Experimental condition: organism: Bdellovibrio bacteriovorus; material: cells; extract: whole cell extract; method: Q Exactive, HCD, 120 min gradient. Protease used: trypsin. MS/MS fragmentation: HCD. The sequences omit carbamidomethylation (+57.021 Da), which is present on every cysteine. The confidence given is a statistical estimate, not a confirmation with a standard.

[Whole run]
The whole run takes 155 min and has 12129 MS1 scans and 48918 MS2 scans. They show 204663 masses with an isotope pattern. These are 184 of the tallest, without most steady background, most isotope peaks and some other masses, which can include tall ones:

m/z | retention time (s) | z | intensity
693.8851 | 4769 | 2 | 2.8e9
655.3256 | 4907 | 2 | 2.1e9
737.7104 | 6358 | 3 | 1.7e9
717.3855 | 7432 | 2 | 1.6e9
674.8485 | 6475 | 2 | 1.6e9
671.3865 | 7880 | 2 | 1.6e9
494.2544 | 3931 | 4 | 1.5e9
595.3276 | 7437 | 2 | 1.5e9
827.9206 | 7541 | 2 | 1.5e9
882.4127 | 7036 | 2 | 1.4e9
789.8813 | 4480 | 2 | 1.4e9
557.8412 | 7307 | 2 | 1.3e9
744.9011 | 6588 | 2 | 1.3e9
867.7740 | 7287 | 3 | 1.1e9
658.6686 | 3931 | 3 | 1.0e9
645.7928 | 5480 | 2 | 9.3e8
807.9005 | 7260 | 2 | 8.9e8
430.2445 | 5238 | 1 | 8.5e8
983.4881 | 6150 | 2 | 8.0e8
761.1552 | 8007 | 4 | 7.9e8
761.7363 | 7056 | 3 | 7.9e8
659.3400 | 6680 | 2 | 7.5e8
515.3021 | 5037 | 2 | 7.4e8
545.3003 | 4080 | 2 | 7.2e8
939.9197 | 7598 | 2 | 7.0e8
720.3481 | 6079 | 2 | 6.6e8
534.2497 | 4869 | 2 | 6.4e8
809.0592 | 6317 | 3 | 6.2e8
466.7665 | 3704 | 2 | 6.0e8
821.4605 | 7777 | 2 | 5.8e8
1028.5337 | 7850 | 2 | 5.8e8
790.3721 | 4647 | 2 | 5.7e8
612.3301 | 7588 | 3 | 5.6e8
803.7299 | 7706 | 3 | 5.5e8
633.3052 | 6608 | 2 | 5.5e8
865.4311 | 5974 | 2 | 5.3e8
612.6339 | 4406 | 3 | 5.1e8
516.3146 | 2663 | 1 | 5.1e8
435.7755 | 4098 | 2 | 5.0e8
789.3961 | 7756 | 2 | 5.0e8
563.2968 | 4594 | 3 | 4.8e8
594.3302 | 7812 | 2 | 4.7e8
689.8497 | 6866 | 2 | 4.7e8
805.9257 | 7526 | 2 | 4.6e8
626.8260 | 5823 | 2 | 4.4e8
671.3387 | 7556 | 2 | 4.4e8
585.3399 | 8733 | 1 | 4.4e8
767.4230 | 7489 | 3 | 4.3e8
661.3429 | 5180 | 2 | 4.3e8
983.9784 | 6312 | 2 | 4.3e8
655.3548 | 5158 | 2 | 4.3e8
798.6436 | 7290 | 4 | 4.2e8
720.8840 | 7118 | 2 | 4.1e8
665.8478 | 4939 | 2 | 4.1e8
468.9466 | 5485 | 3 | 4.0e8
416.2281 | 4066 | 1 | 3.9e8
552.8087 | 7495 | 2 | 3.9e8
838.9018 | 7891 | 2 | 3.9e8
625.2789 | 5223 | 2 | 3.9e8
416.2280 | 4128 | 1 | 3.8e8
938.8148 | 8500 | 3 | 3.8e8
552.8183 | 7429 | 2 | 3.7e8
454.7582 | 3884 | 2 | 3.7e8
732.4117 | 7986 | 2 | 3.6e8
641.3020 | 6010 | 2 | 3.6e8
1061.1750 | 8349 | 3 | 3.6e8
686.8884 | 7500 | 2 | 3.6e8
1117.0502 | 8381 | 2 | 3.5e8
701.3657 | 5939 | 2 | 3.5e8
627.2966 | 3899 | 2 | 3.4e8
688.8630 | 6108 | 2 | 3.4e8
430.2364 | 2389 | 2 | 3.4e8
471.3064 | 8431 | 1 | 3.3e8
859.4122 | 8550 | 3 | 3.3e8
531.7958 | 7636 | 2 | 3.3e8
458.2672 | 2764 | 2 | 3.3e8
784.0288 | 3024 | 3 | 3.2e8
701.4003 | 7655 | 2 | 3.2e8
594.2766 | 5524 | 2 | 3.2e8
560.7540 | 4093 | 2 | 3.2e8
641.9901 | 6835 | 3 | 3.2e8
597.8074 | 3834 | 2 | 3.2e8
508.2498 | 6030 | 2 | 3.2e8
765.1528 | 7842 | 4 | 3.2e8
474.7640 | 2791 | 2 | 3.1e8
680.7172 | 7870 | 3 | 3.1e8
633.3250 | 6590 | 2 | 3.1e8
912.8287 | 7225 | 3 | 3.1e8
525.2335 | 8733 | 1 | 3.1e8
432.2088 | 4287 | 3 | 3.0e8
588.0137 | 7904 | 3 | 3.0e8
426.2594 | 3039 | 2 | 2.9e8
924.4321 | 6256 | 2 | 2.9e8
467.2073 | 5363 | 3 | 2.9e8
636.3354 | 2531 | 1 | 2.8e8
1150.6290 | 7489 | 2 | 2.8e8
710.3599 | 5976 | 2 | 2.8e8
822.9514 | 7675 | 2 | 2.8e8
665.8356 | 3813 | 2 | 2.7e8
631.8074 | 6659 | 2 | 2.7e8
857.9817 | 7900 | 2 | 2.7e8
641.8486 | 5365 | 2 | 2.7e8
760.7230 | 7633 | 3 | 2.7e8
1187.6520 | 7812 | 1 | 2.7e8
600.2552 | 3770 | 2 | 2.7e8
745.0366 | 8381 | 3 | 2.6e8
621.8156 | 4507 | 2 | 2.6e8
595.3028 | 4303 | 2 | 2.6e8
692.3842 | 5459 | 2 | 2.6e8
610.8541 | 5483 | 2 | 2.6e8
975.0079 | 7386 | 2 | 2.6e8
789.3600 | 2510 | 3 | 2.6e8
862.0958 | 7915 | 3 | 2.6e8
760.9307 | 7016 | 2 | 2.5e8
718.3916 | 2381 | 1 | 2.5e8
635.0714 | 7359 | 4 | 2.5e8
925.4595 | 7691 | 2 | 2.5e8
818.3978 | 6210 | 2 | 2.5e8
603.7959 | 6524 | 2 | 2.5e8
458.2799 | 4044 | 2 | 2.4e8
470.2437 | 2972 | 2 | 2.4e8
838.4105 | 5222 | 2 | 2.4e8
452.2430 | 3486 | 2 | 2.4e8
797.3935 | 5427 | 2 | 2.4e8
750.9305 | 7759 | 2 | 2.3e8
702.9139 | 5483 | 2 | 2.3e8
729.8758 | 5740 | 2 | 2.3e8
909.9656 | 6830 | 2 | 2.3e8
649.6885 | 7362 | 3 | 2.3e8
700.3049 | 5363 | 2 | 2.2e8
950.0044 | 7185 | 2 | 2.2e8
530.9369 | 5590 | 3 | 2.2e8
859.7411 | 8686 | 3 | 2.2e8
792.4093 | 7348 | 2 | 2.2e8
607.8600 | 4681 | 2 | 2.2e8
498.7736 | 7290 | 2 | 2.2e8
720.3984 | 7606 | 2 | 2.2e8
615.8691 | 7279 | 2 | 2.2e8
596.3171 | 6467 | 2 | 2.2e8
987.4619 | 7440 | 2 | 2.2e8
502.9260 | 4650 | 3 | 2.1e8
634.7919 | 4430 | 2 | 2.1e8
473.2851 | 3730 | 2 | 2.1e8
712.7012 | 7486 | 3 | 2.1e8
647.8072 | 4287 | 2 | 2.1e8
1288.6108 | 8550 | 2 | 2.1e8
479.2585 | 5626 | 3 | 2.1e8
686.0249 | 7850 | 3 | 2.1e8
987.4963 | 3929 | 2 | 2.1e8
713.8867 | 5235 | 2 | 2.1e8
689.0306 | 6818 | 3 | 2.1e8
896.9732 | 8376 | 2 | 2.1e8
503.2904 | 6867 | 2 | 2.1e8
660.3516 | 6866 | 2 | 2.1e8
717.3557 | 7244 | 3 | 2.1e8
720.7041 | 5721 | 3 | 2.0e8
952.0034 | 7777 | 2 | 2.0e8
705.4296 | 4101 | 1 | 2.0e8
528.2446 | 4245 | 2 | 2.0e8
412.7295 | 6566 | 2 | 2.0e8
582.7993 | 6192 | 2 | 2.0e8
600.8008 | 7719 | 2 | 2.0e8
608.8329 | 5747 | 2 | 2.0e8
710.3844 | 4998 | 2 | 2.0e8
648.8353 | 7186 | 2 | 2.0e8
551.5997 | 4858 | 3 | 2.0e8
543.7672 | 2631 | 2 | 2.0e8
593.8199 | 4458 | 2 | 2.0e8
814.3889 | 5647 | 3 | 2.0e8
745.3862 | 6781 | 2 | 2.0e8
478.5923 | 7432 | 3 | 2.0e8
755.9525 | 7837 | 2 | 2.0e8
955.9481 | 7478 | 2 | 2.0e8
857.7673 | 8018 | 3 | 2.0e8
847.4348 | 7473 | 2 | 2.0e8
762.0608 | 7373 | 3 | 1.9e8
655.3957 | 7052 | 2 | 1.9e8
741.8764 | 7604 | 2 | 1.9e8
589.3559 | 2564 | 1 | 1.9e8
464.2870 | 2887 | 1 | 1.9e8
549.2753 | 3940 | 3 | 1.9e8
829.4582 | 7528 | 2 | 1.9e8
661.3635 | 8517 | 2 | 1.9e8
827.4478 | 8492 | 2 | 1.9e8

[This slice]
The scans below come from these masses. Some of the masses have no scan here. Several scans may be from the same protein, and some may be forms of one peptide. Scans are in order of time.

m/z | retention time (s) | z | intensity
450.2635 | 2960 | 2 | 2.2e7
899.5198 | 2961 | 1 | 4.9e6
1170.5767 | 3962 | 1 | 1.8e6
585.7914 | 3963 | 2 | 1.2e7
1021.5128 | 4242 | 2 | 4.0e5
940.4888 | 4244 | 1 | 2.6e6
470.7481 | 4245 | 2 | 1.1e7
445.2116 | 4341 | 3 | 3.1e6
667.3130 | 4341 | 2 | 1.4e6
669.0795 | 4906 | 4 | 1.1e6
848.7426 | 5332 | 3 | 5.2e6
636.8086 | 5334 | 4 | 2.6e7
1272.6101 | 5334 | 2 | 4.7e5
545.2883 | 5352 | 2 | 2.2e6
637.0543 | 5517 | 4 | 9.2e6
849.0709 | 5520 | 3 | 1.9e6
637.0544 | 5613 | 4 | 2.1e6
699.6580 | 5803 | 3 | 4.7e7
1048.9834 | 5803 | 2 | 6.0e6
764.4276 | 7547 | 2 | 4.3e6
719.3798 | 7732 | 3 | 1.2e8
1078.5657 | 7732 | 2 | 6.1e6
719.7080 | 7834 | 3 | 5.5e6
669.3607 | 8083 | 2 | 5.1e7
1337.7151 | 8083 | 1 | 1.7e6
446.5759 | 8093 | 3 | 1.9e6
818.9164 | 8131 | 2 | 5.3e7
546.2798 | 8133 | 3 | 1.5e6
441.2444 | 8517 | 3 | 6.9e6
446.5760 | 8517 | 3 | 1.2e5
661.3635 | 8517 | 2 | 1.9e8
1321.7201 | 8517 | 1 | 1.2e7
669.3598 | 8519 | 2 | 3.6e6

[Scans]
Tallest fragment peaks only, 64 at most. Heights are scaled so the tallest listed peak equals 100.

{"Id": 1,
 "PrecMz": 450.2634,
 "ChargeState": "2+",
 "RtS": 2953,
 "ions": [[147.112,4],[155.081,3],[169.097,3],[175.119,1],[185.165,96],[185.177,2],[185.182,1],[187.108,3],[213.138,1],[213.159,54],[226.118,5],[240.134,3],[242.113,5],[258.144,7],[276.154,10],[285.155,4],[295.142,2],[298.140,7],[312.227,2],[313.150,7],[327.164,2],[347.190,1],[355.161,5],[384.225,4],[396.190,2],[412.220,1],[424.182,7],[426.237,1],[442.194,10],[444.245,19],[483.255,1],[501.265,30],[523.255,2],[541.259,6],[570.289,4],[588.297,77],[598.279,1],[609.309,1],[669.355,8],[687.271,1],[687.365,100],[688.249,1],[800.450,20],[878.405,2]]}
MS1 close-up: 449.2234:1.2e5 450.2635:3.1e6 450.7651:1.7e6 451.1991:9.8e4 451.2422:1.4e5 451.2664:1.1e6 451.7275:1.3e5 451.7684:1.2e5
Matched peaks:
y1	147.112
GP internal	155.081
PA internal	169.097
a2	185.165
VS internal	187.108
b2	213.159
GPA internal	226.118
SGP internal	242.113
y2-H2O	258.144
y2	276.154
PAE internal	298.140
b3	312.227
SGPA internal	313.150
y3	347.190
GPAE internal	355.161
y4-H2O	426.237
y4	444.245
y5-H2O	483.255
y5	501.265
y6-H2O	570.289
y6	588.297
y7-H2O	669.355
y7	687.365
y8	800.450
Ranked matches:
#1 VLVSGPAEK, confident
Source protein: Glyceraldehyde-3-phosphate dehydrogenase (gapdh, Q6MP20)

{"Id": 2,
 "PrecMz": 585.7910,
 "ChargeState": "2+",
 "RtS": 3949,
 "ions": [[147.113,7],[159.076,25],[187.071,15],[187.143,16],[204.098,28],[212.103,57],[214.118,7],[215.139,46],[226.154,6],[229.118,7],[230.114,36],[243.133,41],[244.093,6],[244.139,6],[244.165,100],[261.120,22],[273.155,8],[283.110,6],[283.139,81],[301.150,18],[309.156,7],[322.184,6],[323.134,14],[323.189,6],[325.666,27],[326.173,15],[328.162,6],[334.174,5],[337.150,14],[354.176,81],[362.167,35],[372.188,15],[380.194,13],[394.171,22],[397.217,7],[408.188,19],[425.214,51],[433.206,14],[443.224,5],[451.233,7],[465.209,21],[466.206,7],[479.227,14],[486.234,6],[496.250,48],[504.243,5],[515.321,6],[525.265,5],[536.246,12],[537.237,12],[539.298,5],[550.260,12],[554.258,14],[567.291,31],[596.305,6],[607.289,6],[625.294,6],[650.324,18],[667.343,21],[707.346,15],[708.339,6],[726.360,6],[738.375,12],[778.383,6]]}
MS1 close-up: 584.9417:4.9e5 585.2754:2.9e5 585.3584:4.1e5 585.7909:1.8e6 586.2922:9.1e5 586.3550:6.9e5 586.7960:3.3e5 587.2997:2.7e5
Matched peaks:
y2-NH3	187.071
y2	204.098
ATG-H2O internal	212.103
AAA internal	214.118
a2	215.139
ATG internal	230.114
b2	243.133
y3-NH3	244.093
y3	261.120
PNA internal	283.139
AATG internal	301.150
NAAA internal	328.162
PNAA internal	354.176
y4	362.167
PNAAA internal	425.214
y5	433.206
y6-H2O	486.234
PNAAAA internal	496.250
y6	504.243
b5	525.265
b6	596.305
b7-NH3	650.324
b7	667.343
b8	738.375
Ranked matches:
#1 IEPNAAAAATGAN, confident
Source protein: Large ribosomal subunit protein uL1 (rplA, Q6MJ04)

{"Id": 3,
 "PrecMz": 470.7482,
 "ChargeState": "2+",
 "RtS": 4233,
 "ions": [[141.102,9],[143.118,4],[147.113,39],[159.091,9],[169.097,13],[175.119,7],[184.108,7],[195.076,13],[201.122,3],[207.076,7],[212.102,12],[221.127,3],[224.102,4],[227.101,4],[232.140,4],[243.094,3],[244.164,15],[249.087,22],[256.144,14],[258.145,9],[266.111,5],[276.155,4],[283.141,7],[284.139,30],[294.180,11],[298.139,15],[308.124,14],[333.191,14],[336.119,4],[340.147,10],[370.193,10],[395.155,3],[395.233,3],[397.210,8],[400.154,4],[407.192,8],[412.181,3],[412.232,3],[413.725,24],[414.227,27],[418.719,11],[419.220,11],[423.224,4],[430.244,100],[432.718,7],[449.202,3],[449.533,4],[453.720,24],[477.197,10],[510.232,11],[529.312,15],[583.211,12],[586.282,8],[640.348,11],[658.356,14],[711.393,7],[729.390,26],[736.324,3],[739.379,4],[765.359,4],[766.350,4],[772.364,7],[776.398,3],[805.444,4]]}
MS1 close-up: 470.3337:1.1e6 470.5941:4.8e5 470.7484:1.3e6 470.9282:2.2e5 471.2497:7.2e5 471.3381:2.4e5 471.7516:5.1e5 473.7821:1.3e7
Matched peaks:
PA-CO internal	141.102
y1	147.113
imm(W)	159.091
PA internal	169.097
a2	184.108
b2-NH3	195.076
b2	212.102
PW-CO internal	256.144
b3-NH3	266.111
b3	283.141
PW internal	284.139
PAE internal	298.139
y2	333.191
b4-NH3	395.155
PAEV internal	397.210
b4	412.181
y3-H2O	412.232
y7^2+	413.725
y3	430.244
y4	529.312
y5-H2O	640.348
y5	658.356
y6	729.390
Ranked matches:
#1 NPAEVPWK, confident
Source protein: Glyceraldehyde-3-phosphate dehydrogenase (gapdh, Q6MP20)

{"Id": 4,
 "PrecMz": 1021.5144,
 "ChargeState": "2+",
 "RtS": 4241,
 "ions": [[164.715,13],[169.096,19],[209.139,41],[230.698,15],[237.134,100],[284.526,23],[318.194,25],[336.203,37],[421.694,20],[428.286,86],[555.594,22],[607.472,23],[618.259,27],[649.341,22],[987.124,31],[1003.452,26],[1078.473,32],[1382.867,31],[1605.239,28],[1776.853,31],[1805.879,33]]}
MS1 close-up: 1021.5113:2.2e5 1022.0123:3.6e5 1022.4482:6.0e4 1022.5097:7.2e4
Matched peaks:
AP internal	169.096
a2	209.139
b2	237.134
b3-H2O	318.194
b3	336.203
y4	428.286
y17	1805.879
Ranked matches:
#1 HVVVSNASCTTNCLAPLAK, possible
Source protein: Glyceraldehyde-3-phosphate dehydrogenase (gapdh, Q6MP20), if the peptide is right

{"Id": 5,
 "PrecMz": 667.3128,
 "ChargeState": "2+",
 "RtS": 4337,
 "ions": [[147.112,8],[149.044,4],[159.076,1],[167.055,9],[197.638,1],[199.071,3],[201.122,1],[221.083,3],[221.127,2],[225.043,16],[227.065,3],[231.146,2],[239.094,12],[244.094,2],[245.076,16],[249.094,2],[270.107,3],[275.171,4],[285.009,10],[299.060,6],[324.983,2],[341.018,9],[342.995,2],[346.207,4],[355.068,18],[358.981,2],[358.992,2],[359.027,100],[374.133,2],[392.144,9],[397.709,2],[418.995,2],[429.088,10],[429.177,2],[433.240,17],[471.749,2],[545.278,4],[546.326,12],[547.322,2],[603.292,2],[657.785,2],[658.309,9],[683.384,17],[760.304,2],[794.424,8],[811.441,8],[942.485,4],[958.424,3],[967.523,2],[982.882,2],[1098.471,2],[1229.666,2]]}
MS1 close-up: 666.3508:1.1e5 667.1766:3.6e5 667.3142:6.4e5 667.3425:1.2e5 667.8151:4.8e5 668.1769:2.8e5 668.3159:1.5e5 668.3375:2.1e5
Matched peaks:
y1	147.112
y2-NH3	201.122
b2-H2O	227.065
b2	245.076
y3	275.171
y4	346.207
b3-H2O	374.133
b3	392.144
y8-NH3^2+	397.709
y5	433.240
y9^2+	471.749
y10^2+	545.278
y6	546.326
parent-H2O^2+	658.309
y7	683.384
y8	811.441
y9	942.485
b10-H2O	1098.471
Ranked matches:
#1 EDFMQHISAGAK, confident
Source protein: Glyceraldehyde-3-phosphate dehydrogenase (gapdh, Q6MP20)

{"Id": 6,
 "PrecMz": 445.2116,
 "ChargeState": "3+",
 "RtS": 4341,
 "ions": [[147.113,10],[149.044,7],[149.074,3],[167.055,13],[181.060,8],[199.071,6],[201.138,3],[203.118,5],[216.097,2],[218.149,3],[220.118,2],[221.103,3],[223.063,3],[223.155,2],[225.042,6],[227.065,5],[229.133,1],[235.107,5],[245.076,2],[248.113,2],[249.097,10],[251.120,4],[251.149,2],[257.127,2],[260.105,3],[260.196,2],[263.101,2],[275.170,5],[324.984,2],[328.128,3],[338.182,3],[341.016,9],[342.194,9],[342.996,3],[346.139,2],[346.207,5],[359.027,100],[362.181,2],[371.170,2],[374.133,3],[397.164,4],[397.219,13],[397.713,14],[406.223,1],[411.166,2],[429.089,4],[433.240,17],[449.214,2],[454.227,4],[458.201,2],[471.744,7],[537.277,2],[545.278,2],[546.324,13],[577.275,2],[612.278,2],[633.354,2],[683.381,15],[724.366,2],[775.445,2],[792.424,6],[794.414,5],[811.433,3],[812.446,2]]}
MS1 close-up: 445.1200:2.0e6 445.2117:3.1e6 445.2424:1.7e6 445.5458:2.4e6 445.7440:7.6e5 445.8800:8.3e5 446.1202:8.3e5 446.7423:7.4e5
The same neutral mass as scan 5, in a different charge state and at about the same time. Shared peaks include scan 5's y3, y4, y5, y6, y7, y8, y9^2+ and y10^2+.
Matched peaks:
y1	147.113
SAG internal	216.097
y2	218.149
b2-H2O	227.065
b2	245.076
y3	275.170
HIS internal	338.182
y7^2+	342.194
y4	346.207
b3-H2O	374.133
MQH internal	397.164
y8-H2O^2+	397.219
y8-NH3^2+	397.713
y8^2+	406.223
y5	433.240
y9^2+	471.744
y10^2+	545.278
y6	546.324
y7	683.381
y8-NH3	794.414
y8	811.433
Ranked matches:
#1 EDFMQHISAGAK, confident
Source protein: Glyceraldehyde-3-phosphate dehydrogenase (gapdh, Q6MP20)

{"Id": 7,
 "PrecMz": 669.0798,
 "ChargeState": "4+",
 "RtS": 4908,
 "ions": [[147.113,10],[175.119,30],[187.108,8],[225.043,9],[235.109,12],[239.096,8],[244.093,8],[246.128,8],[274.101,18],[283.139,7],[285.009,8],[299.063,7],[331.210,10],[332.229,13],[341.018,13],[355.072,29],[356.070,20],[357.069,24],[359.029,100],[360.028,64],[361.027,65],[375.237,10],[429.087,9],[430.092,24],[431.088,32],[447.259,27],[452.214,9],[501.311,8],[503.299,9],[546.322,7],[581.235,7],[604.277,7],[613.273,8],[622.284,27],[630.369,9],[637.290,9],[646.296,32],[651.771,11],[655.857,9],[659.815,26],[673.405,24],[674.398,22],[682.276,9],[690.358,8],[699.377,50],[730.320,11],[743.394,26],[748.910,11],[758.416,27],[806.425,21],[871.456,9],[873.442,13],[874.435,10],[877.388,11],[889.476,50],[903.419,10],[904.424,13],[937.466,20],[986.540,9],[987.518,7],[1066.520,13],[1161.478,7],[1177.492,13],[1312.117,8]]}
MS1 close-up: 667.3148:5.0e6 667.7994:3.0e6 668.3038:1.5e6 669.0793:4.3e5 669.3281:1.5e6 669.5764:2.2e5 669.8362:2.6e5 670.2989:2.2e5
Matched peaks:
y1	147.113
y3	332.229
y4	447.259
y5	546.322
y12^2+	655.857
y13^2+	699.377
b7	730.320
y14^2+	748.910
y15^2+	806.425
b8	877.388
b11	1177.492
Ranked matches:
#1 YDSAHGVFNADVSTEGHNLIVN[+0.9840]GKK, probable
Source protein: Glyceraldehyde-3-phosphate dehydrogenase (gapdh, Q6MP20)

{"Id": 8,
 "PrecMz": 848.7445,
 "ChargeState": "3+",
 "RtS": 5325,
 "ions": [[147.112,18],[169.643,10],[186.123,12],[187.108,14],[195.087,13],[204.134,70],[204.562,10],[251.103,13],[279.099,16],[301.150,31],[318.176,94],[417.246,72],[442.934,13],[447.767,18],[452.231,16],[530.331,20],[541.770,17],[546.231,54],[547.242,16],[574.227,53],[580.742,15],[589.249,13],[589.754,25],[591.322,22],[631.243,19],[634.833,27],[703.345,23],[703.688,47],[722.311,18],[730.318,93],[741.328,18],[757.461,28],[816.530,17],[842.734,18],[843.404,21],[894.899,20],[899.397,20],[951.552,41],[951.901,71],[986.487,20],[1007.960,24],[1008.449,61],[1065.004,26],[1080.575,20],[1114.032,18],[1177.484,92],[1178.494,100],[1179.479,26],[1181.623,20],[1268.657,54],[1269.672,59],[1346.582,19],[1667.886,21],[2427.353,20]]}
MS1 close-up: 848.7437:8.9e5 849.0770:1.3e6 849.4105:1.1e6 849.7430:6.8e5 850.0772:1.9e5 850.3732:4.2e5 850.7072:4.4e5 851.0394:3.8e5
Relative to scan 7, the neutral mass is about 129.08 Da lighter. The peaks in common include scan 7's b7, b11 and y1. Shifted by that mass, divided by the ion's charge: that scan's y4 to 318.176 (y3 here), y5 to 417.246 (y4 here), y12^2+ to 591.322 (y11^2+ here), y13^2+ to 634.833 (y12^2+ here).
Matched peaks:
y1	147.112
y2-H2O	186.123
y2-NH3	187.108
HG internal	195.087
y2	204.134
a2	251.103
b2	279.099
y3-NH3	301.150
y3	318.176
y4	417.246
y8^2+	447.767
y5	530.331
a5	546.231
b5	574.227
b11-NH3^2+	580.742
b11^2+	589.249
y11^2+	591.322
b6	631.243
y12^2+	634.833
b7	730.318
y7	757.461
parent-H2O^3+	842.734
y9	951.552
b19^2+	1007.960
y10	1080.575
b21^2+	1114.032
b11	1177.484
b11 13C	1178.494
y11	1181.623
y12	1268.657
b13-NH3	1346.582
Ranked matches:
#1 YDSAHGVFNADVSTEGHNLIVNGK, confident
Source protein: Glyceraldehyde-3-phosphate dehydrogenase (gapdh, Q6MP20)

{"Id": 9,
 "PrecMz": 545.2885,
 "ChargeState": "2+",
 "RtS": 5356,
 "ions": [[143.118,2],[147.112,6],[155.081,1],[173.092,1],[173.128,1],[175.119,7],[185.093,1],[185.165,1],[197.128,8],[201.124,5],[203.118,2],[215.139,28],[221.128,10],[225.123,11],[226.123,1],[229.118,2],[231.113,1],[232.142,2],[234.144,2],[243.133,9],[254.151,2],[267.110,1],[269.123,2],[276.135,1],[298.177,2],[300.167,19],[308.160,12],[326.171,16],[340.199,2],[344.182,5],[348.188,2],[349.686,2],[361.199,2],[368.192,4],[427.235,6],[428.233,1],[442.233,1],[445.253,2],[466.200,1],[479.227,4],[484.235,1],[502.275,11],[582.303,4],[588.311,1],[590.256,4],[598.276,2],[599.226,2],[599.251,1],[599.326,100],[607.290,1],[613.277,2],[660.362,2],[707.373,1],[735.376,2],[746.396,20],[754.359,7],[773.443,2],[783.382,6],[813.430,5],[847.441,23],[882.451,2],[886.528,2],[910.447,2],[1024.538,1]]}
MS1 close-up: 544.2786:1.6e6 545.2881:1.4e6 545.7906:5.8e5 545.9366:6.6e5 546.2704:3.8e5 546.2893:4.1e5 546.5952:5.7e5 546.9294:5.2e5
Matched peaks:
PG internal	155.081
y1	175.119
a2	215.139
b2-H2O	225.123
y2	232.142
b2	243.133
PGN internal	269.123
y6^2+	300.167
b3-H2O	326.171
b3	344.182
PGNV internal	368.192
y4	445.253
y5	502.275
y6-NH3	582.303
y6	599.326
y7	746.396
y8	847.441
Ranked matches:
#1 ELTFPGNVGR, confident
Source protein: Uncharacterized protein (Bd1920, Q6MLT5)

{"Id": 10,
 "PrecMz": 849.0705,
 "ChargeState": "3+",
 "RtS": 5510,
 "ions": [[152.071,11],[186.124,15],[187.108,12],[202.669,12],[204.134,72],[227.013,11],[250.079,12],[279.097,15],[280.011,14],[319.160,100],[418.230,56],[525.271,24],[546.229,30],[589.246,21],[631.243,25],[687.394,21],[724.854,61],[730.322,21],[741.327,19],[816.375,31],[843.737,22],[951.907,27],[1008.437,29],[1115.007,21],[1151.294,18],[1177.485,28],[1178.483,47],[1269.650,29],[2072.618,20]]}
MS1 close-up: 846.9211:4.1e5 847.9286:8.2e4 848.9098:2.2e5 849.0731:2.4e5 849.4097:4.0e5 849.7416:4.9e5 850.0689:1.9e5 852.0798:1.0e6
Compared with scan 8, this peptide measures about 0.98 Da heavier. Shared peaks include scan 8's b2, b6, b7, b11, b11^2+ and y2. Moved by the same mass: scan 8's y3 to 319.160, y4 to 418.230, y12 to 1269.650.
Matched peaks:
y2-H2O	186.124
y2-NH3	187.108
y2	204.134
b2	279.097
y3	319.160
y4	418.230
b11^2+	589.246
b6	631.243
b7	730.322
b11	1177.485
y12	1269.650
Ranked matches:
#1 YDSAHGVFNADVSTEGHNLIVN[+0.9840]GK, probable
Source protein: Glyceraldehyde-3-phosphate dehydrogenase (gapdh, Q6MP20)

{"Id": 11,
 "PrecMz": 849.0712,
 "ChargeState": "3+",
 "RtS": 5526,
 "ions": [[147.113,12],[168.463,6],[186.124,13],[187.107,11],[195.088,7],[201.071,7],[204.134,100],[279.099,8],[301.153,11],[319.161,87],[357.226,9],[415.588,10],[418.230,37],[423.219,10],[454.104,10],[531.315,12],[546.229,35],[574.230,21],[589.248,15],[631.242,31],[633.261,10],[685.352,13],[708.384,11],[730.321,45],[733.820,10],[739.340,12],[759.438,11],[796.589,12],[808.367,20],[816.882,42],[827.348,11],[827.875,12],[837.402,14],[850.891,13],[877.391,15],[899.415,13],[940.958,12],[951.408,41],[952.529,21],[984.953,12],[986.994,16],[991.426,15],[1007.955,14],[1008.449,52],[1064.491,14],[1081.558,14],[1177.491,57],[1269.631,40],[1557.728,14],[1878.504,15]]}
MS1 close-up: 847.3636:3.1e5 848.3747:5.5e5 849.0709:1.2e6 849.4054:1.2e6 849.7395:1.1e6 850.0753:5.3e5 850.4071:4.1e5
The same precursor as scan 10 and at about the same time. The peaks in common include scan 10's b6, b7, b11, b11^2+, y2, y3, y4 and y12.
Matched peaks:
y1	147.113
y2-H2O	186.124
y2-NH3	187.107
HG internal	195.088
y2	204.134
b2	279.099
y3-H2O	301.153
y3	319.161
y4	418.230
y5	531.315
a5	546.229
b5	574.230
b11^2+	589.248
b6	631.242
b7	730.321
b8	877.391
b18^2+	951.408
y9	952.529
b9	991.426
b19^2+	1007.955
b20^2+	1064.491
y10	1081.558
b11	1177.491
y12	1269.631
Ranked matches:
#1 YDSAHGVFNADVSTEGHNLIVN[+0.9840]GK, confident
Source protein: Glyceraldehyde-3-phosphate dehydrogenase (gapdh, Q6MP20)

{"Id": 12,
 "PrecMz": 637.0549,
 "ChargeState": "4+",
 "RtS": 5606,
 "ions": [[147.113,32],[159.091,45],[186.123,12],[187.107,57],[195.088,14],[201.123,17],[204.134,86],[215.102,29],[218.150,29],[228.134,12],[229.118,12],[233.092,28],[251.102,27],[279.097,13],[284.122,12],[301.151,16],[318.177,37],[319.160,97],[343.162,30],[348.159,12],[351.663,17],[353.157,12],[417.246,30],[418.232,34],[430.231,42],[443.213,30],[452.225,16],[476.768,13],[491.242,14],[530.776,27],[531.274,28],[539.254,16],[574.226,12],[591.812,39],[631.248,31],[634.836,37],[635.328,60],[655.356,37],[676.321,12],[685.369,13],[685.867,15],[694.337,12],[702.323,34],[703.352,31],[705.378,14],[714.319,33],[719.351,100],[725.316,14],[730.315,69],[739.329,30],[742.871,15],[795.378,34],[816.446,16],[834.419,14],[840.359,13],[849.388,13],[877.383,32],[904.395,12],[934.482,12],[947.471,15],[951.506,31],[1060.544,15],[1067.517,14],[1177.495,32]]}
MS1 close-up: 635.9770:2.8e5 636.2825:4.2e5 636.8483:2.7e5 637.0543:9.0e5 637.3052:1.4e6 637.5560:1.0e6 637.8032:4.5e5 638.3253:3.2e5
The same neutral mass as scan 10, in a different charge state, but 2 min later. Shared peaks include that scan's b2, b6, b7, b11, y2, y3 and y4.
Matched peaks:
y1	147.113
y2-H2O	186.123
y2-NH3	187.107
y2	204.134
a2	251.102
b2	279.097
y3-H2O	301.151
y9^3+	318.177
y3	319.160
SAHG internal	353.157
y4	418.232
y9^2+	476.768
b5	574.226
y11^2+	591.812
b6	631.248
y12^2+	635.328
a7	702.323
b7	730.315
a8	849.388
b8	877.383
b11	1177.495
Ranked matches:
#1 YDSAHGVFNADVSTEGHNLIVN[+0.9840]GK, possible
#2 YDSAHGVFNADVSTEGHN[+0.9840]LIVNGK, unlikely
Source protein: Glyceraldehyde-3-phosphate dehydrogenase (gapdh, Q6MP20), if the peptide is right

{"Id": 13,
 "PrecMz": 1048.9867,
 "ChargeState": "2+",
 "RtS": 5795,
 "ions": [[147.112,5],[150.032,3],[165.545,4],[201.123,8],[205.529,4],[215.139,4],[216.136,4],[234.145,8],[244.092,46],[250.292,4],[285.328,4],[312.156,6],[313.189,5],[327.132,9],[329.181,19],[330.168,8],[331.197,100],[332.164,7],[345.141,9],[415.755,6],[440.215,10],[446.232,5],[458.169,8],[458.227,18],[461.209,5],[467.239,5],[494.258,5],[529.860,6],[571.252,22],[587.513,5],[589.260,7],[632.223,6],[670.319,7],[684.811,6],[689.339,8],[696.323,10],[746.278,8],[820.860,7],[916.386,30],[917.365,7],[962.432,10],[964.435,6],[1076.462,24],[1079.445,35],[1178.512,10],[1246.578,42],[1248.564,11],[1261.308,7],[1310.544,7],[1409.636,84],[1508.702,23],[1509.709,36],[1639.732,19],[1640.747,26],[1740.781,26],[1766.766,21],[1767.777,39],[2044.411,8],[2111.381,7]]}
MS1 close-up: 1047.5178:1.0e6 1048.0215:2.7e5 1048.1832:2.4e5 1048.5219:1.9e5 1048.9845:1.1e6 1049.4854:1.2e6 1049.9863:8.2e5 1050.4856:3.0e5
Matched peaks:
y1	147.112
IT internal	215.139
y2-H2O	216.136
y2	234.145
b3	244.092
DIT-H2O internal	312.156
y3-H2O	313.189
DIT internal	330.168
y3	331.197
TMV internal	332.164
b5-H2O	440.215
y4	446.232
b5	458.227
DITM internal	461.209
b6-H2O	571.252
b6	589.260
b7-H2O	670.319
y6	696.323
y8	962.432
y9	1076.462
y11	1246.578
y12	1409.636
y13	1508.702
y13 13C	1509.709
y14	1639.732
y14 13C	1640.747
y15	1740.781
b16	1766.766
b16 13C	1767.777
Ranked matches:
#1 GADITMVYGINHESYDPSK, possible
#2 GADLTMVYGINHESYDPSK, possible
Source protein: Glyceraldehyde-3-phosphate dehydrogenase (gapdh, Q6MP20)

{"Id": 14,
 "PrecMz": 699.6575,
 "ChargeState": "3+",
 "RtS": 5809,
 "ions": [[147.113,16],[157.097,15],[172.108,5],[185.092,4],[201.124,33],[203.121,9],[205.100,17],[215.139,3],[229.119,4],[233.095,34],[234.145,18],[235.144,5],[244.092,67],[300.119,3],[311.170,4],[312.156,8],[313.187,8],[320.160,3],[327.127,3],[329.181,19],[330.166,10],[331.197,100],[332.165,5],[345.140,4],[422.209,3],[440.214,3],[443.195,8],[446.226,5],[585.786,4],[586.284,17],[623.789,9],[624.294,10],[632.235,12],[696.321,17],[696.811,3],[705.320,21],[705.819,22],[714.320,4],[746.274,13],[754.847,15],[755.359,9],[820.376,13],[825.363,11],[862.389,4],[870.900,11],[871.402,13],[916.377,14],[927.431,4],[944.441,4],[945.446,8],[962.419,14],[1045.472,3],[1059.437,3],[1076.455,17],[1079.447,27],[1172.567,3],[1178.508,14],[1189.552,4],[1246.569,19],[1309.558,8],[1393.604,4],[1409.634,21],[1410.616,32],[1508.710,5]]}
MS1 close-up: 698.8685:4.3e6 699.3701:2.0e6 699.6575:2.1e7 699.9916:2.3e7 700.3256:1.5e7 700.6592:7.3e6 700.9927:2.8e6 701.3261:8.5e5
Matched peaks:
y1	147.113
y3-H2O^2+	157.097
PS internal	185.092
DI-CO internal	201.124
TM-CO internal	205.100
IT internal	215.139
DI internal	229.119
TM internal	233.095
y2	234.145
b3	244.092
DPS internal	300.119
DIT-H2O internal	312.156
y3-H2O	313.187
VYG internal	320.160
DIT internal	330.166
y3	331.197
TMV internal	332.165
b5-H2O	440.214
y4	446.226
y11^2+	623.789
y11^2+ 13C	624.294
y6	696.321
y12-NH3^2+	696.811
y12^2+	705.320
y12^2+ 13C	705.819
y13^2+	754.847
y14^2+	820.376
y7	825.363
y15-NH3^2+	862.389
y15^2+	870.900
y15^2+ 13C	871.402
y16^2+	927.431
y8	962.419
y9-NH3	1059.437
y9	1076.455
y10	1189.552
y11	1246.569
y12	1409.634
y13	1508.710
Ranked matches:
#1 GADITMVYGINHESYDPSK, possible
#2 GADLTMVYGINHESYDPSK, possible
Source protein: Glyceraldehyde-3-phosphate dehydrogenase (gapdh, Q6MP20)

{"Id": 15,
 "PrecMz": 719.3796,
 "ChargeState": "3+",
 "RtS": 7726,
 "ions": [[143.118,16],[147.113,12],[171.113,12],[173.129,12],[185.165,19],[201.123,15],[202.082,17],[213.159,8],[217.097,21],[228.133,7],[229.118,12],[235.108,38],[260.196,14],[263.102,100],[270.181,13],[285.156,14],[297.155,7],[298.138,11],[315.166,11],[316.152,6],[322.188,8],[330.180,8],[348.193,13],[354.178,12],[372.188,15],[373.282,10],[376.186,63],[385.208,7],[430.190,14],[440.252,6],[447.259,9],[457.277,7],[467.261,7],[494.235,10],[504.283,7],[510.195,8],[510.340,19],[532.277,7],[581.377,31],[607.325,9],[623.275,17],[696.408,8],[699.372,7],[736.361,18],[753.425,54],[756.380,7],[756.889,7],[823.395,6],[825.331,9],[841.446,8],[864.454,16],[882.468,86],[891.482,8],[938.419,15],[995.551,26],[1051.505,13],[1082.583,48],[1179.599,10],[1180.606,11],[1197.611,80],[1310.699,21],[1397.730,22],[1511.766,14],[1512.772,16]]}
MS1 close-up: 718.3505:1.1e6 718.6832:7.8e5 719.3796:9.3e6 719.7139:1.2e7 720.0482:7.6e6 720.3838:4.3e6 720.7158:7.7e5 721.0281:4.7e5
Matched peaks:
GI-CO internal	143.118
y1	147.113
GI internal	171.113
SL-CO internal	173.129
IV-CO internal	185.165
SL internal	201.123
NS internal	202.082
IV internal	213.159
IN internal	228.133
DI internal	229.118
a2	235.108
y2	260.196
b2	263.102
IVG internal	270.181
GIN internal	285.156
INS-H2O internal	297.155
SLD-H2O internal	298.138
INS internal	315.166
SLD internal	316.152
AHL internal	322.188
a3	348.193
GINS internal	372.188
y3	373.282
b3	376.186
DIVG internal	385.208
NSLD internal	430.190
a5	504.283
y4	510.340
b5	532.277
y5	581.377
y6	696.408
y13^2+	699.372
y7	753.425
y16^2+	841.446
y8-H2O	864.454
y8	882.468
y9	995.551
y10	1082.583
y11-H2O	1179.599
y11-H2O 13C	1180.606
y11	1197.611
y12	1310.699
y13	1397.730
y14	1511.766
y14 13C	1512.772
Ranked matches:
#1 FDIVGINSLDSIEGDAHLLK, confident
Source protein: Glyceraldehyde-3-phosphate dehydrogenase (gapdh, Q6MP20)

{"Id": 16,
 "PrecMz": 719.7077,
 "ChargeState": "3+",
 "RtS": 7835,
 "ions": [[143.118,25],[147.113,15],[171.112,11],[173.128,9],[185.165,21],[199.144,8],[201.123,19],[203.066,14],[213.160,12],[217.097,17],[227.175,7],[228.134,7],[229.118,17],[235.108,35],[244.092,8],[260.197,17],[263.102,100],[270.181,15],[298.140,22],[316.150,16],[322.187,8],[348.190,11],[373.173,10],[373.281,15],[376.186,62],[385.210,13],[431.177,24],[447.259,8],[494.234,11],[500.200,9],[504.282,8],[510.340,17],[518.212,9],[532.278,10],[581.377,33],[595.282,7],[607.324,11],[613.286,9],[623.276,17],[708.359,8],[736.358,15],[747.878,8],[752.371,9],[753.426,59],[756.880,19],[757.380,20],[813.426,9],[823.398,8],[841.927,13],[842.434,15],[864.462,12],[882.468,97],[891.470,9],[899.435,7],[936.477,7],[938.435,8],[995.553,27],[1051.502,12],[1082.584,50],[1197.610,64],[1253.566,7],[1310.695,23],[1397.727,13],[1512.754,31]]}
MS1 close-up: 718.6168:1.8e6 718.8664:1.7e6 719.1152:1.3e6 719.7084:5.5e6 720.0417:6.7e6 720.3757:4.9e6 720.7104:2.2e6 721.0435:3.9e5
Against scan 15, the neutral mass is about 0.98 Da heavier. Recurring here: that scan's y5, y7, y8, y9, y10, y11, y12 and y13. Shifted by that mass, divided by the ion's charge: scan 15's y14 to 1512.754, y16^2+ to 841.927.
Matched peaks:
GI-CO internal	143.118
y1	147.113
GI internal	171.112
SL-CO internal	173.128
IV-CO internal	185.165
SL internal	201.123
N[+0.9840]S internal	203.066
IV internal	213.160
LL internal	227.175
DI internal	229.118
a2	235.108
GDA internal	244.092
y2	260.197
b2	263.102
IVG internal	270.181
IN[+0.9840]S-H2O internal	298.140
IN[+0.9840]S internal	316.150
AHL internal	322.187
a3	348.190
GIN[+0.9840]S internal	373.173
y3	373.281
b3	376.186
DIVG internal	385.210
N[+0.9840]SLD internal	431.177
a5	504.282
y4	510.340
b5	532.278
y5	581.377
y14-H2O^2+	747.878
y7	753.426
y14^2+	756.880
y14^2+ 13C	757.380
y15^2+	813.426
y16^2+	841.927
y16^2+ 13C	842.434
y8-H2O	864.462
y8	882.468
y17^2+	891.470
y9	995.553
y10	1082.584
y11	1197.610
y12	1310.695
y13	1397.727
y14	1512.754
Ranked matches:
#1 FDIVGIN[+0.9840]SLDSIEGDAHLLK, confident
Source protein: Glyceraldehyde-3-phosphate dehydrogenase (gapdh, Q6MP20)

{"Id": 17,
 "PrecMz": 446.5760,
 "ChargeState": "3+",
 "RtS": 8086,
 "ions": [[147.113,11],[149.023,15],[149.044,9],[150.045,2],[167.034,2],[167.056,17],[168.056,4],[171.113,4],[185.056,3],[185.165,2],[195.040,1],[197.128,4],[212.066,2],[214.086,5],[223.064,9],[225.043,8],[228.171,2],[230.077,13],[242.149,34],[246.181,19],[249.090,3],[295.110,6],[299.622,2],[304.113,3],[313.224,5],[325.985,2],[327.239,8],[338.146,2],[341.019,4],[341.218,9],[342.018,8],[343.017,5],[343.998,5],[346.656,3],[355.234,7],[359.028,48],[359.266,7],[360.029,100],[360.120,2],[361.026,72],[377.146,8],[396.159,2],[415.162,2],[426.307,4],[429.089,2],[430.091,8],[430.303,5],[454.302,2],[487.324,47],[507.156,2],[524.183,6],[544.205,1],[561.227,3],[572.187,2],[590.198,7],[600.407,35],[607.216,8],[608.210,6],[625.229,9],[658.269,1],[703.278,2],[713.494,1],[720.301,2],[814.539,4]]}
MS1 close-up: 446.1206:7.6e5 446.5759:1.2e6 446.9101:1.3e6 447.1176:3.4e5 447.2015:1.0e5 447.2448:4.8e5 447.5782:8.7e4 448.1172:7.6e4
Matched peaks:
y1	147.113
b2-H2O	212.066
y2-H2O	228.171
b2	230.077
LGA internal	242.149
y2	246.181
GAIV internal	341.218
LLGA internal	355.234
y3	359.266
b3-NH3	360.120
b3	377.146
FM[+15.9949]T internal	396.159
y4	430.303
y5	487.324
b4-NH3	507.156
b4	524.183
b5-CH4SO	561.227
y6	600.407
b5-H2O	607.216
b5	625.229
y7	713.494
b6-H2O	720.301
y8	814.539
Ranked matches:
#1 DNFM[+15.9949]TLLGAIVK, confident
Source protein: Large ribosomal subunit protein uL1 (rplA, Q6MJ04)

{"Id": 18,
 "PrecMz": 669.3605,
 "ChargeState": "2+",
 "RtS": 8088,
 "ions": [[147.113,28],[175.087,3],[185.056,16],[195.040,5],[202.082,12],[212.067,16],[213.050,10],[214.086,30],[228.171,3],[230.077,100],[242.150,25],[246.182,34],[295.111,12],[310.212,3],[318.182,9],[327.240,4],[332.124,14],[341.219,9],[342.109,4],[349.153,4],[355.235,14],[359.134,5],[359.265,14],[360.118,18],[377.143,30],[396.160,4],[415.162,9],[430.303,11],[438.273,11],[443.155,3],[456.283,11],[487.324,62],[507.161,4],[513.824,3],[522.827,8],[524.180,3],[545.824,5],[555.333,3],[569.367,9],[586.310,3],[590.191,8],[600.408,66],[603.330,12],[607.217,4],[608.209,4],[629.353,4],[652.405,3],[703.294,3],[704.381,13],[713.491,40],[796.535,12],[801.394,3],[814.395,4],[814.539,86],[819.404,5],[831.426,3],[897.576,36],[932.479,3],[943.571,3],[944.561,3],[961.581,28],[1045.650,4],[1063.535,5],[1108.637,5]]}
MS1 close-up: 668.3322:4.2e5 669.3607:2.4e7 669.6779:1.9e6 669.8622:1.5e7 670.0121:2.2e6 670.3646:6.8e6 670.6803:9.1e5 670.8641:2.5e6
The same neutral mass as scan 17, at another charge and at about the same time. Recurring here: that scan's y1, y2, y3, y4, y5, y6, y7 and y8.
Matched peaks:
y1	147.113
a2	202.082
b2-H2O	212.067
b2-NH3	213.050
y2-H2O	228.171
b2	230.077
LGA internal	242.150
y2	246.182
FM[+15.9949] internal	295.111
GAIV internal	341.219
a3	349.153
LLGA internal	355.235
b3-H2O	359.134
y3	359.265
b3-NH3	360.118
b3	377.143
FM[+15.9949]T internal	396.160
y4	430.303
y5	487.324
b4	524.180
y10-H2O^2+	545.824
y6	600.408
y11-NH3^2+	603.330
b5-H2O	607.217
y7	713.491
y8-H2O	796.535
y8	814.539
y9-CH4SO	897.576
y9-H2O	943.571
y9	961.581
y10	1108.637
Ranked matches:
#1 DNFM[+15.9949]TLLGAIVK, confident
Source protein: Large ribosomal subunit protein uL1 (rplA, Q6MJ04)

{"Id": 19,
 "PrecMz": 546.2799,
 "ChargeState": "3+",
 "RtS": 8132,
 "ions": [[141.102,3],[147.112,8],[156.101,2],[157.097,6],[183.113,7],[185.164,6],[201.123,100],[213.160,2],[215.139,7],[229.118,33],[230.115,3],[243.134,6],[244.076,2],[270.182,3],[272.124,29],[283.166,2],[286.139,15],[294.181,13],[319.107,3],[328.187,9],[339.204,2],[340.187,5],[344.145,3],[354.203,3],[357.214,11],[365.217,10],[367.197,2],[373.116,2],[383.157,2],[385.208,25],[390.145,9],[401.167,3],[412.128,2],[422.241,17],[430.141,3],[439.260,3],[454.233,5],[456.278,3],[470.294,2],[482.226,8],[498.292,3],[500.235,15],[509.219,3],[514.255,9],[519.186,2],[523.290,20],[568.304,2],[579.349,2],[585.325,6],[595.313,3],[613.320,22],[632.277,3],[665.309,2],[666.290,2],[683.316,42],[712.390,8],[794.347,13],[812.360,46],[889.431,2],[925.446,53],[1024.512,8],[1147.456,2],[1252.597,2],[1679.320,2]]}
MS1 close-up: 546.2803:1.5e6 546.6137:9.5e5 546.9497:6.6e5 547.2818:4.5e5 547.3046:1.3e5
Matched peaks:
y1	147.112
GV internal	157.097
y3^2+	183.113
LV-CO internal	185.164
a2	201.123
LV internal	213.160
LE-CO internal	215.139
b2	229.118
TGA internal	230.115
LE internal	243.134
LGV internal	270.182
GVD internal	272.124
b3	286.139
y2	294.181
CTG internal	319.107
VDL internal	328.187
a4	357.214
y3	365.217
b4-H2O	367.197
b4	385.208
CTGA internal	390.145
y4	422.241
b5-H2O	482.226
b5	500.235
y5	523.290
a6	585.325
b6-H2O	595.313
b6	613.320
y6-H2O	665.309
y6-NH3	666.290
y6	683.316
b7	712.390
y7-H2O	794.347
y7	812.360
y8	925.446
y9	1024.512
Ranked matches:
#1 DLGVDLVLECTGAFK, confident
Source protein: Glyceraldehyde-3-phosphate dehydrogenase (gapdh, Q6MP20)

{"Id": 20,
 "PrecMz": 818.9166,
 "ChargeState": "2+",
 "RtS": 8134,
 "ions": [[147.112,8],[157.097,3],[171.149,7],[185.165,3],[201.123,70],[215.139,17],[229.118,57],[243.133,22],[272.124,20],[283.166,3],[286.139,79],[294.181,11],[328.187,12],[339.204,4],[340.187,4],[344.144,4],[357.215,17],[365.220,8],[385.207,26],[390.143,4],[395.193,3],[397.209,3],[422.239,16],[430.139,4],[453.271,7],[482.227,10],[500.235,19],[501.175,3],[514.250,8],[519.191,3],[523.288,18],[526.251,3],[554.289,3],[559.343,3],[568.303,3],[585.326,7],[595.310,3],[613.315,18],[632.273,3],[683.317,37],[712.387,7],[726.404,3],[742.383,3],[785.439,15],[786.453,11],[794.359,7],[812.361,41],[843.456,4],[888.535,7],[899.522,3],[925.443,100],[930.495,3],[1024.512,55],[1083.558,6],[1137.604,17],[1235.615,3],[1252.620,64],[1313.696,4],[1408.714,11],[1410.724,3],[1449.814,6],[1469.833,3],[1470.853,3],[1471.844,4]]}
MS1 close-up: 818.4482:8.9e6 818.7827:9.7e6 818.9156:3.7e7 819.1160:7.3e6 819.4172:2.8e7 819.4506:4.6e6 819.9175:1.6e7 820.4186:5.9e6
The same neutral mass as scan 19, in a different charge state and at about the same time. The peaks in common include scan 19's y2, y3, y4, y5, y6, y7, y8 and y9.
Matched peaks:
y1	147.112
GV internal	157.097
a2	201.123
LE-CO internal	215.139
b2	229.118
LE internal	243.133
GVD internal	272.124
b3	286.139
y2	294.181
VDL internal	328.187
a4	357.215
y3	365.220
b4	385.207
CTGA internal	390.143
y4	422.239
b5-H2O	482.227
b5	500.235
y5	523.288
a6	585.326
b6-H2O	595.310
b6	613.315
y6	683.317
b7	712.387
y7	812.361
y8	925.443
y9	1024.512
y10	1137.604
y11	1252.620
y13	1408.714
Ranked matches:
#1 DLGVDLVLECTGAFK, confident
Source protein: Glyceraldehyde-3-phosphate dehydrogenase (gapdh, Q6MP20)

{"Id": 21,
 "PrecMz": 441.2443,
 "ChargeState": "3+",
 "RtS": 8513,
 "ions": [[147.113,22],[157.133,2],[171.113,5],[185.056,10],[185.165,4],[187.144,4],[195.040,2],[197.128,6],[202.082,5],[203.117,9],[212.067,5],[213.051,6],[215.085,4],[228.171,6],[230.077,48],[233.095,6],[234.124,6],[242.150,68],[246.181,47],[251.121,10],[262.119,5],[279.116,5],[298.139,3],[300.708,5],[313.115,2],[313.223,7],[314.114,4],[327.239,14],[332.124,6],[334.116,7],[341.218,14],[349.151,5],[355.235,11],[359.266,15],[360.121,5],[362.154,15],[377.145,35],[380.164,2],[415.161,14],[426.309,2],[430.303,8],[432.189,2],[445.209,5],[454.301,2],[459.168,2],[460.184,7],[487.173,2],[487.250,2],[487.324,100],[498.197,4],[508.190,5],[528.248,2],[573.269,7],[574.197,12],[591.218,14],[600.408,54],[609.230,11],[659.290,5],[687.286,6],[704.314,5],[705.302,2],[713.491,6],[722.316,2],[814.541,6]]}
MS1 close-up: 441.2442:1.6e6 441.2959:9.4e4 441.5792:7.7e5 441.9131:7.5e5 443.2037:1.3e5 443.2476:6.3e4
Against scan 17, this peptide measures about 16.00 Da lighter. Recurring here: scan 17's y1, y2, y3, y4, y5, y6, y7 and y8. Shifted by that mass: scan 17's b4 to 508.190, b5 to 609.230.
Matched peaks:
y1	147.113
LG internal	171.113
a2	202.082
b2-H2O	212.067
b2-NH3	213.051
MT-H2O internal	215.085
y2-H2O	228.171
b2	230.077
MT internal	233.095
NF-CO internal	234.124
LGA internal	242.150
y2	246.181
FM-CO internal	251.121
NF internal	262.119
FM internal	279.116
y6^2+	300.708
GAIV internal	341.218
a3	349.151
LLGA internal	355.235
y3	359.266
b3-NH3	360.121
FMT-H2O internal	362.154
b3	377.145
FMT internal	380.164
y4	430.303
y5	487.324
b4	508.190
b5-H2O	591.218
y6	600.408
b5	609.230
b6-H2O	704.314
y7	713.491
b6	722.316
y8	814.541
Ranked matches:
#1 DNFMTLLGAIVK, confident
Source protein: Large ribosomal subunit protein uL1 (rplA, Q6MJ04)

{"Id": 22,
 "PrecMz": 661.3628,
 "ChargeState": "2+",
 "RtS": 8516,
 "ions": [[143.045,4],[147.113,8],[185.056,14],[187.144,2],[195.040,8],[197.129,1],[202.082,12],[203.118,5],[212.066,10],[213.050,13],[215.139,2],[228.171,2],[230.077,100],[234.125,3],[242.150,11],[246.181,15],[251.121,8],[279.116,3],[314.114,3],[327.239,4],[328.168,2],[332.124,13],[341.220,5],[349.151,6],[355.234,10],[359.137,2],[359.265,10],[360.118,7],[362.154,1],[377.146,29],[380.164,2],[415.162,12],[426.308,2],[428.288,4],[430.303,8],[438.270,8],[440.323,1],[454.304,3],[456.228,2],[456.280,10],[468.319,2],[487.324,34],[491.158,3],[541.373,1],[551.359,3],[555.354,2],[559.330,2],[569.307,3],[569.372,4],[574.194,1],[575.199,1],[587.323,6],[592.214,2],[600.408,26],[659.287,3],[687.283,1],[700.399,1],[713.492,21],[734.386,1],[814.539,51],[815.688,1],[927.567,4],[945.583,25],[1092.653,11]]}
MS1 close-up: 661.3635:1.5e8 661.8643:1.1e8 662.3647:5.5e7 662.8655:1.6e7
Same neutral mass as scan 21, in a different charge state and at about the same time. Shared peaks include scan 21's y1, y2, y3, y4, y5, y6, y7 and y8.
Matched peaks:
y1	147.113
TL-CO internal	187.144
TL-H2O internal	197.129
a2	202.082
b2-H2O	212.066
b2-NH3	213.050
TL internal	215.139
y2-H2O	228.171
b2	230.077
LGA internal	242.150
y2	246.181
FM-CO internal	251.121
FM internal	279.116
GAIV internal	341.220
a3	349.151
LLGA internal	355.234
b3-H2O	359.137
y3	359.265
b3-NH3	360.118
FMT-H2O internal	362.154
b3	377.146
FMT internal	380.164
y4	430.303
y5	487.324
b4-NH3	491.158
b5-NH3	592.214
y6	600.408
y7	713.492
y8	814.539
y9-H2O	927.567
y9	945.583
y10	1092.653
Ranked matches:
#1 DNFMTLLGAIVK, confident
Source protein: Large ribosomal subunit protein uL1 (rplA, Q6MJ04)

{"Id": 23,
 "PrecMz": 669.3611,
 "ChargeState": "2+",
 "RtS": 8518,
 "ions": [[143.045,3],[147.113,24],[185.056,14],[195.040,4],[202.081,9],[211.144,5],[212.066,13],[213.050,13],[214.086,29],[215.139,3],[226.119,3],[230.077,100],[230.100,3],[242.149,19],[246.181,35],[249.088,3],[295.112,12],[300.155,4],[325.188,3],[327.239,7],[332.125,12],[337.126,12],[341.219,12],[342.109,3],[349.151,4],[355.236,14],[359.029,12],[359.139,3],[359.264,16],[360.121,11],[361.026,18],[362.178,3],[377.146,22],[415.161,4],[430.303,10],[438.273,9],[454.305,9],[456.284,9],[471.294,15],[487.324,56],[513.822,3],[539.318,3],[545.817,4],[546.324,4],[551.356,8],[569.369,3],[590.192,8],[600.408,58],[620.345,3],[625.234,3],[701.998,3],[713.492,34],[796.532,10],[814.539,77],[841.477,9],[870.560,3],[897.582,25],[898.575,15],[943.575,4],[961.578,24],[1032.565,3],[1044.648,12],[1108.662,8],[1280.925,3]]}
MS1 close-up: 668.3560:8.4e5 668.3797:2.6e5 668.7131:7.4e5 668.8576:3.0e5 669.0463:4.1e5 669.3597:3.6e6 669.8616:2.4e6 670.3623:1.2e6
Same precursor as scan 18, but 7 min later. Recurring here: that scan's y2, y3, y4, y5, y6, y7, y8 and y9.
Matched peaks:
y1	147.113
a2	202.081
b2-H2O	212.066
b2-NH3	213.050
TL internal	215.139
b2	230.077
LGA internal	242.149
y2	246.181
M[+15.9949]T internal	249.088
FM[+15.9949] internal	295.112
GAIV internal	341.219
a3	349.151
LLGA internal	355.236
b3-H2O	359.139
y3	359.264
b3-NH3	360.121
b3	377.146
y4	430.303
y5	487.324
y10-H2O^2+	545.817
y10-H2O^2+ 13C	546.324
y6	600.408
b5	625.234
y7	713.492
y8-H2O	796.532
y8	814.539
y9-CH4SO	897.582
y9	961.578
y10-CH4SO	1044.648
Ranked matches:
#1 DNFM[+15.9949]TLLGAIVK, confident
Source protein: Large ribosomal subunit protein uL1 (rplA, Q6MJ04)

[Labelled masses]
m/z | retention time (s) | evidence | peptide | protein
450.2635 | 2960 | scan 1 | VLVSGPAEK | gapdh
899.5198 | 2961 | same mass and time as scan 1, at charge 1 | VLVSGPAEK | gapdh
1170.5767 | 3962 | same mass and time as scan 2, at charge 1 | IEPNAAAAATGAN | rplA
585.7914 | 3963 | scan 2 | IEPNAAAAATGAN | rplA
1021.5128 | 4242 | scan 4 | HVVVSNASCTTNCLAPLAK (uncertain) | gapdh, if the peptide is right
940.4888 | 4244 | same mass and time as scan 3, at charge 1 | NPAEVPWK | gapdh
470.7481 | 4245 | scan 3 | NPAEVPWK | gapdh
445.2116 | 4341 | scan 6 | EDFMQHISAGAK | gapdh
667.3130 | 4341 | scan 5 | EDFMQHISAGAK | gapdh
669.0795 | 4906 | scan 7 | YDSAHGVFNADVSTEGHNLIVN[+0.9840]GKK | gapdh
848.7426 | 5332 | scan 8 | YDSAHGVFNADVSTEGHNLIVNGK | gapdh
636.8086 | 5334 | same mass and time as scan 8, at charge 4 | YDSAHGVFNADVSTEGHNLIVNGK | gapdh
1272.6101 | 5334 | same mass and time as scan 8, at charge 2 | YDSAHGVFNADVSTEGHNLIVNGK | gapdh
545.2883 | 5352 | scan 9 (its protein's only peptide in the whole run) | ELTFPGNVGR | Uncharacterized protein (Q6MLT5) (rests on one peptide)
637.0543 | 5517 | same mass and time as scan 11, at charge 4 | YDSAHGVFNADVSTEGHNLIVN[+0.9840]GK | gapdh
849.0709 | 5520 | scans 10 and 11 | YDSAHGVFNADVSTEGHNLIVN[+0.9840]GK | gapdh
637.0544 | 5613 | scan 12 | YDSAHGVFNADVSTEGHNLIVN[+0.9840]GK (uncertain) | gapdh, if the peptide is right
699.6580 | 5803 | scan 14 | GADITMVYGINHESYDPSK (I or L uncertain) | gapdh
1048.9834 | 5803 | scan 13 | GADITMVYGINHESYDPSK (I or L uncertain) | gapdh
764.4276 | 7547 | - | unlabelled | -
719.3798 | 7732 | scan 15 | FDIVGINSLDSIEGDAHLLK | gapdh
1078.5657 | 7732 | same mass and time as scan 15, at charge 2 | FDIVGINSLDSIEGDAHLLK | gapdh
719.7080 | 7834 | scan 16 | FDIVGIN[+0.9840]SLDSIEGDAHLLK | gapdh
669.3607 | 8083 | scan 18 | DNFM[+15.9949]TLLGAIVK | rplA
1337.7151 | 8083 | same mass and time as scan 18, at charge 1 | DNFM[+15.9949]TLLGAIVK | rplA
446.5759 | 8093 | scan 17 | DNFM[+15.9949]TLLGAIVK | rplA
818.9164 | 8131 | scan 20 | DLGVDLVLECTGAFK | gapdh
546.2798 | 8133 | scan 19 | DLGVDLVLECTGAFK | gapdh
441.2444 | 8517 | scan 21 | DNFMTLLGAIVK | rplA
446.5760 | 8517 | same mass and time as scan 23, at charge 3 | DNFM[+15.9949]TLLGAIVK | rplA
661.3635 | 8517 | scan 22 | DNFMTLLGAIVK | rplA
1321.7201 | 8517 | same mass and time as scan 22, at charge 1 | DNFMTLLGAIVK | rplA
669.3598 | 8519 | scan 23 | DNFM[+15.9949]TLLGAIVK | rplA

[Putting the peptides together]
- Scans 1, 3, 5, 6, 7, 8, 10, 11, 13, 14, 15, 16, 19 and 20: 8 peptides of Glyceraldehyde-3-phosphate dehydrogenase (gapdh, Q6MP20). These scans cover residues 26-70, 78-100, 103-114 and 116-143 of its 335 residues. Scans 4 and 12 may belong here too.
- Scans 2, 17, 18, 21, 22 and 23: 2 peptides of Large ribosomal subunit protein uL1 (rplA, Q6MJ04). These scans cover residues 185-196 and 222-234 of its 234 residues.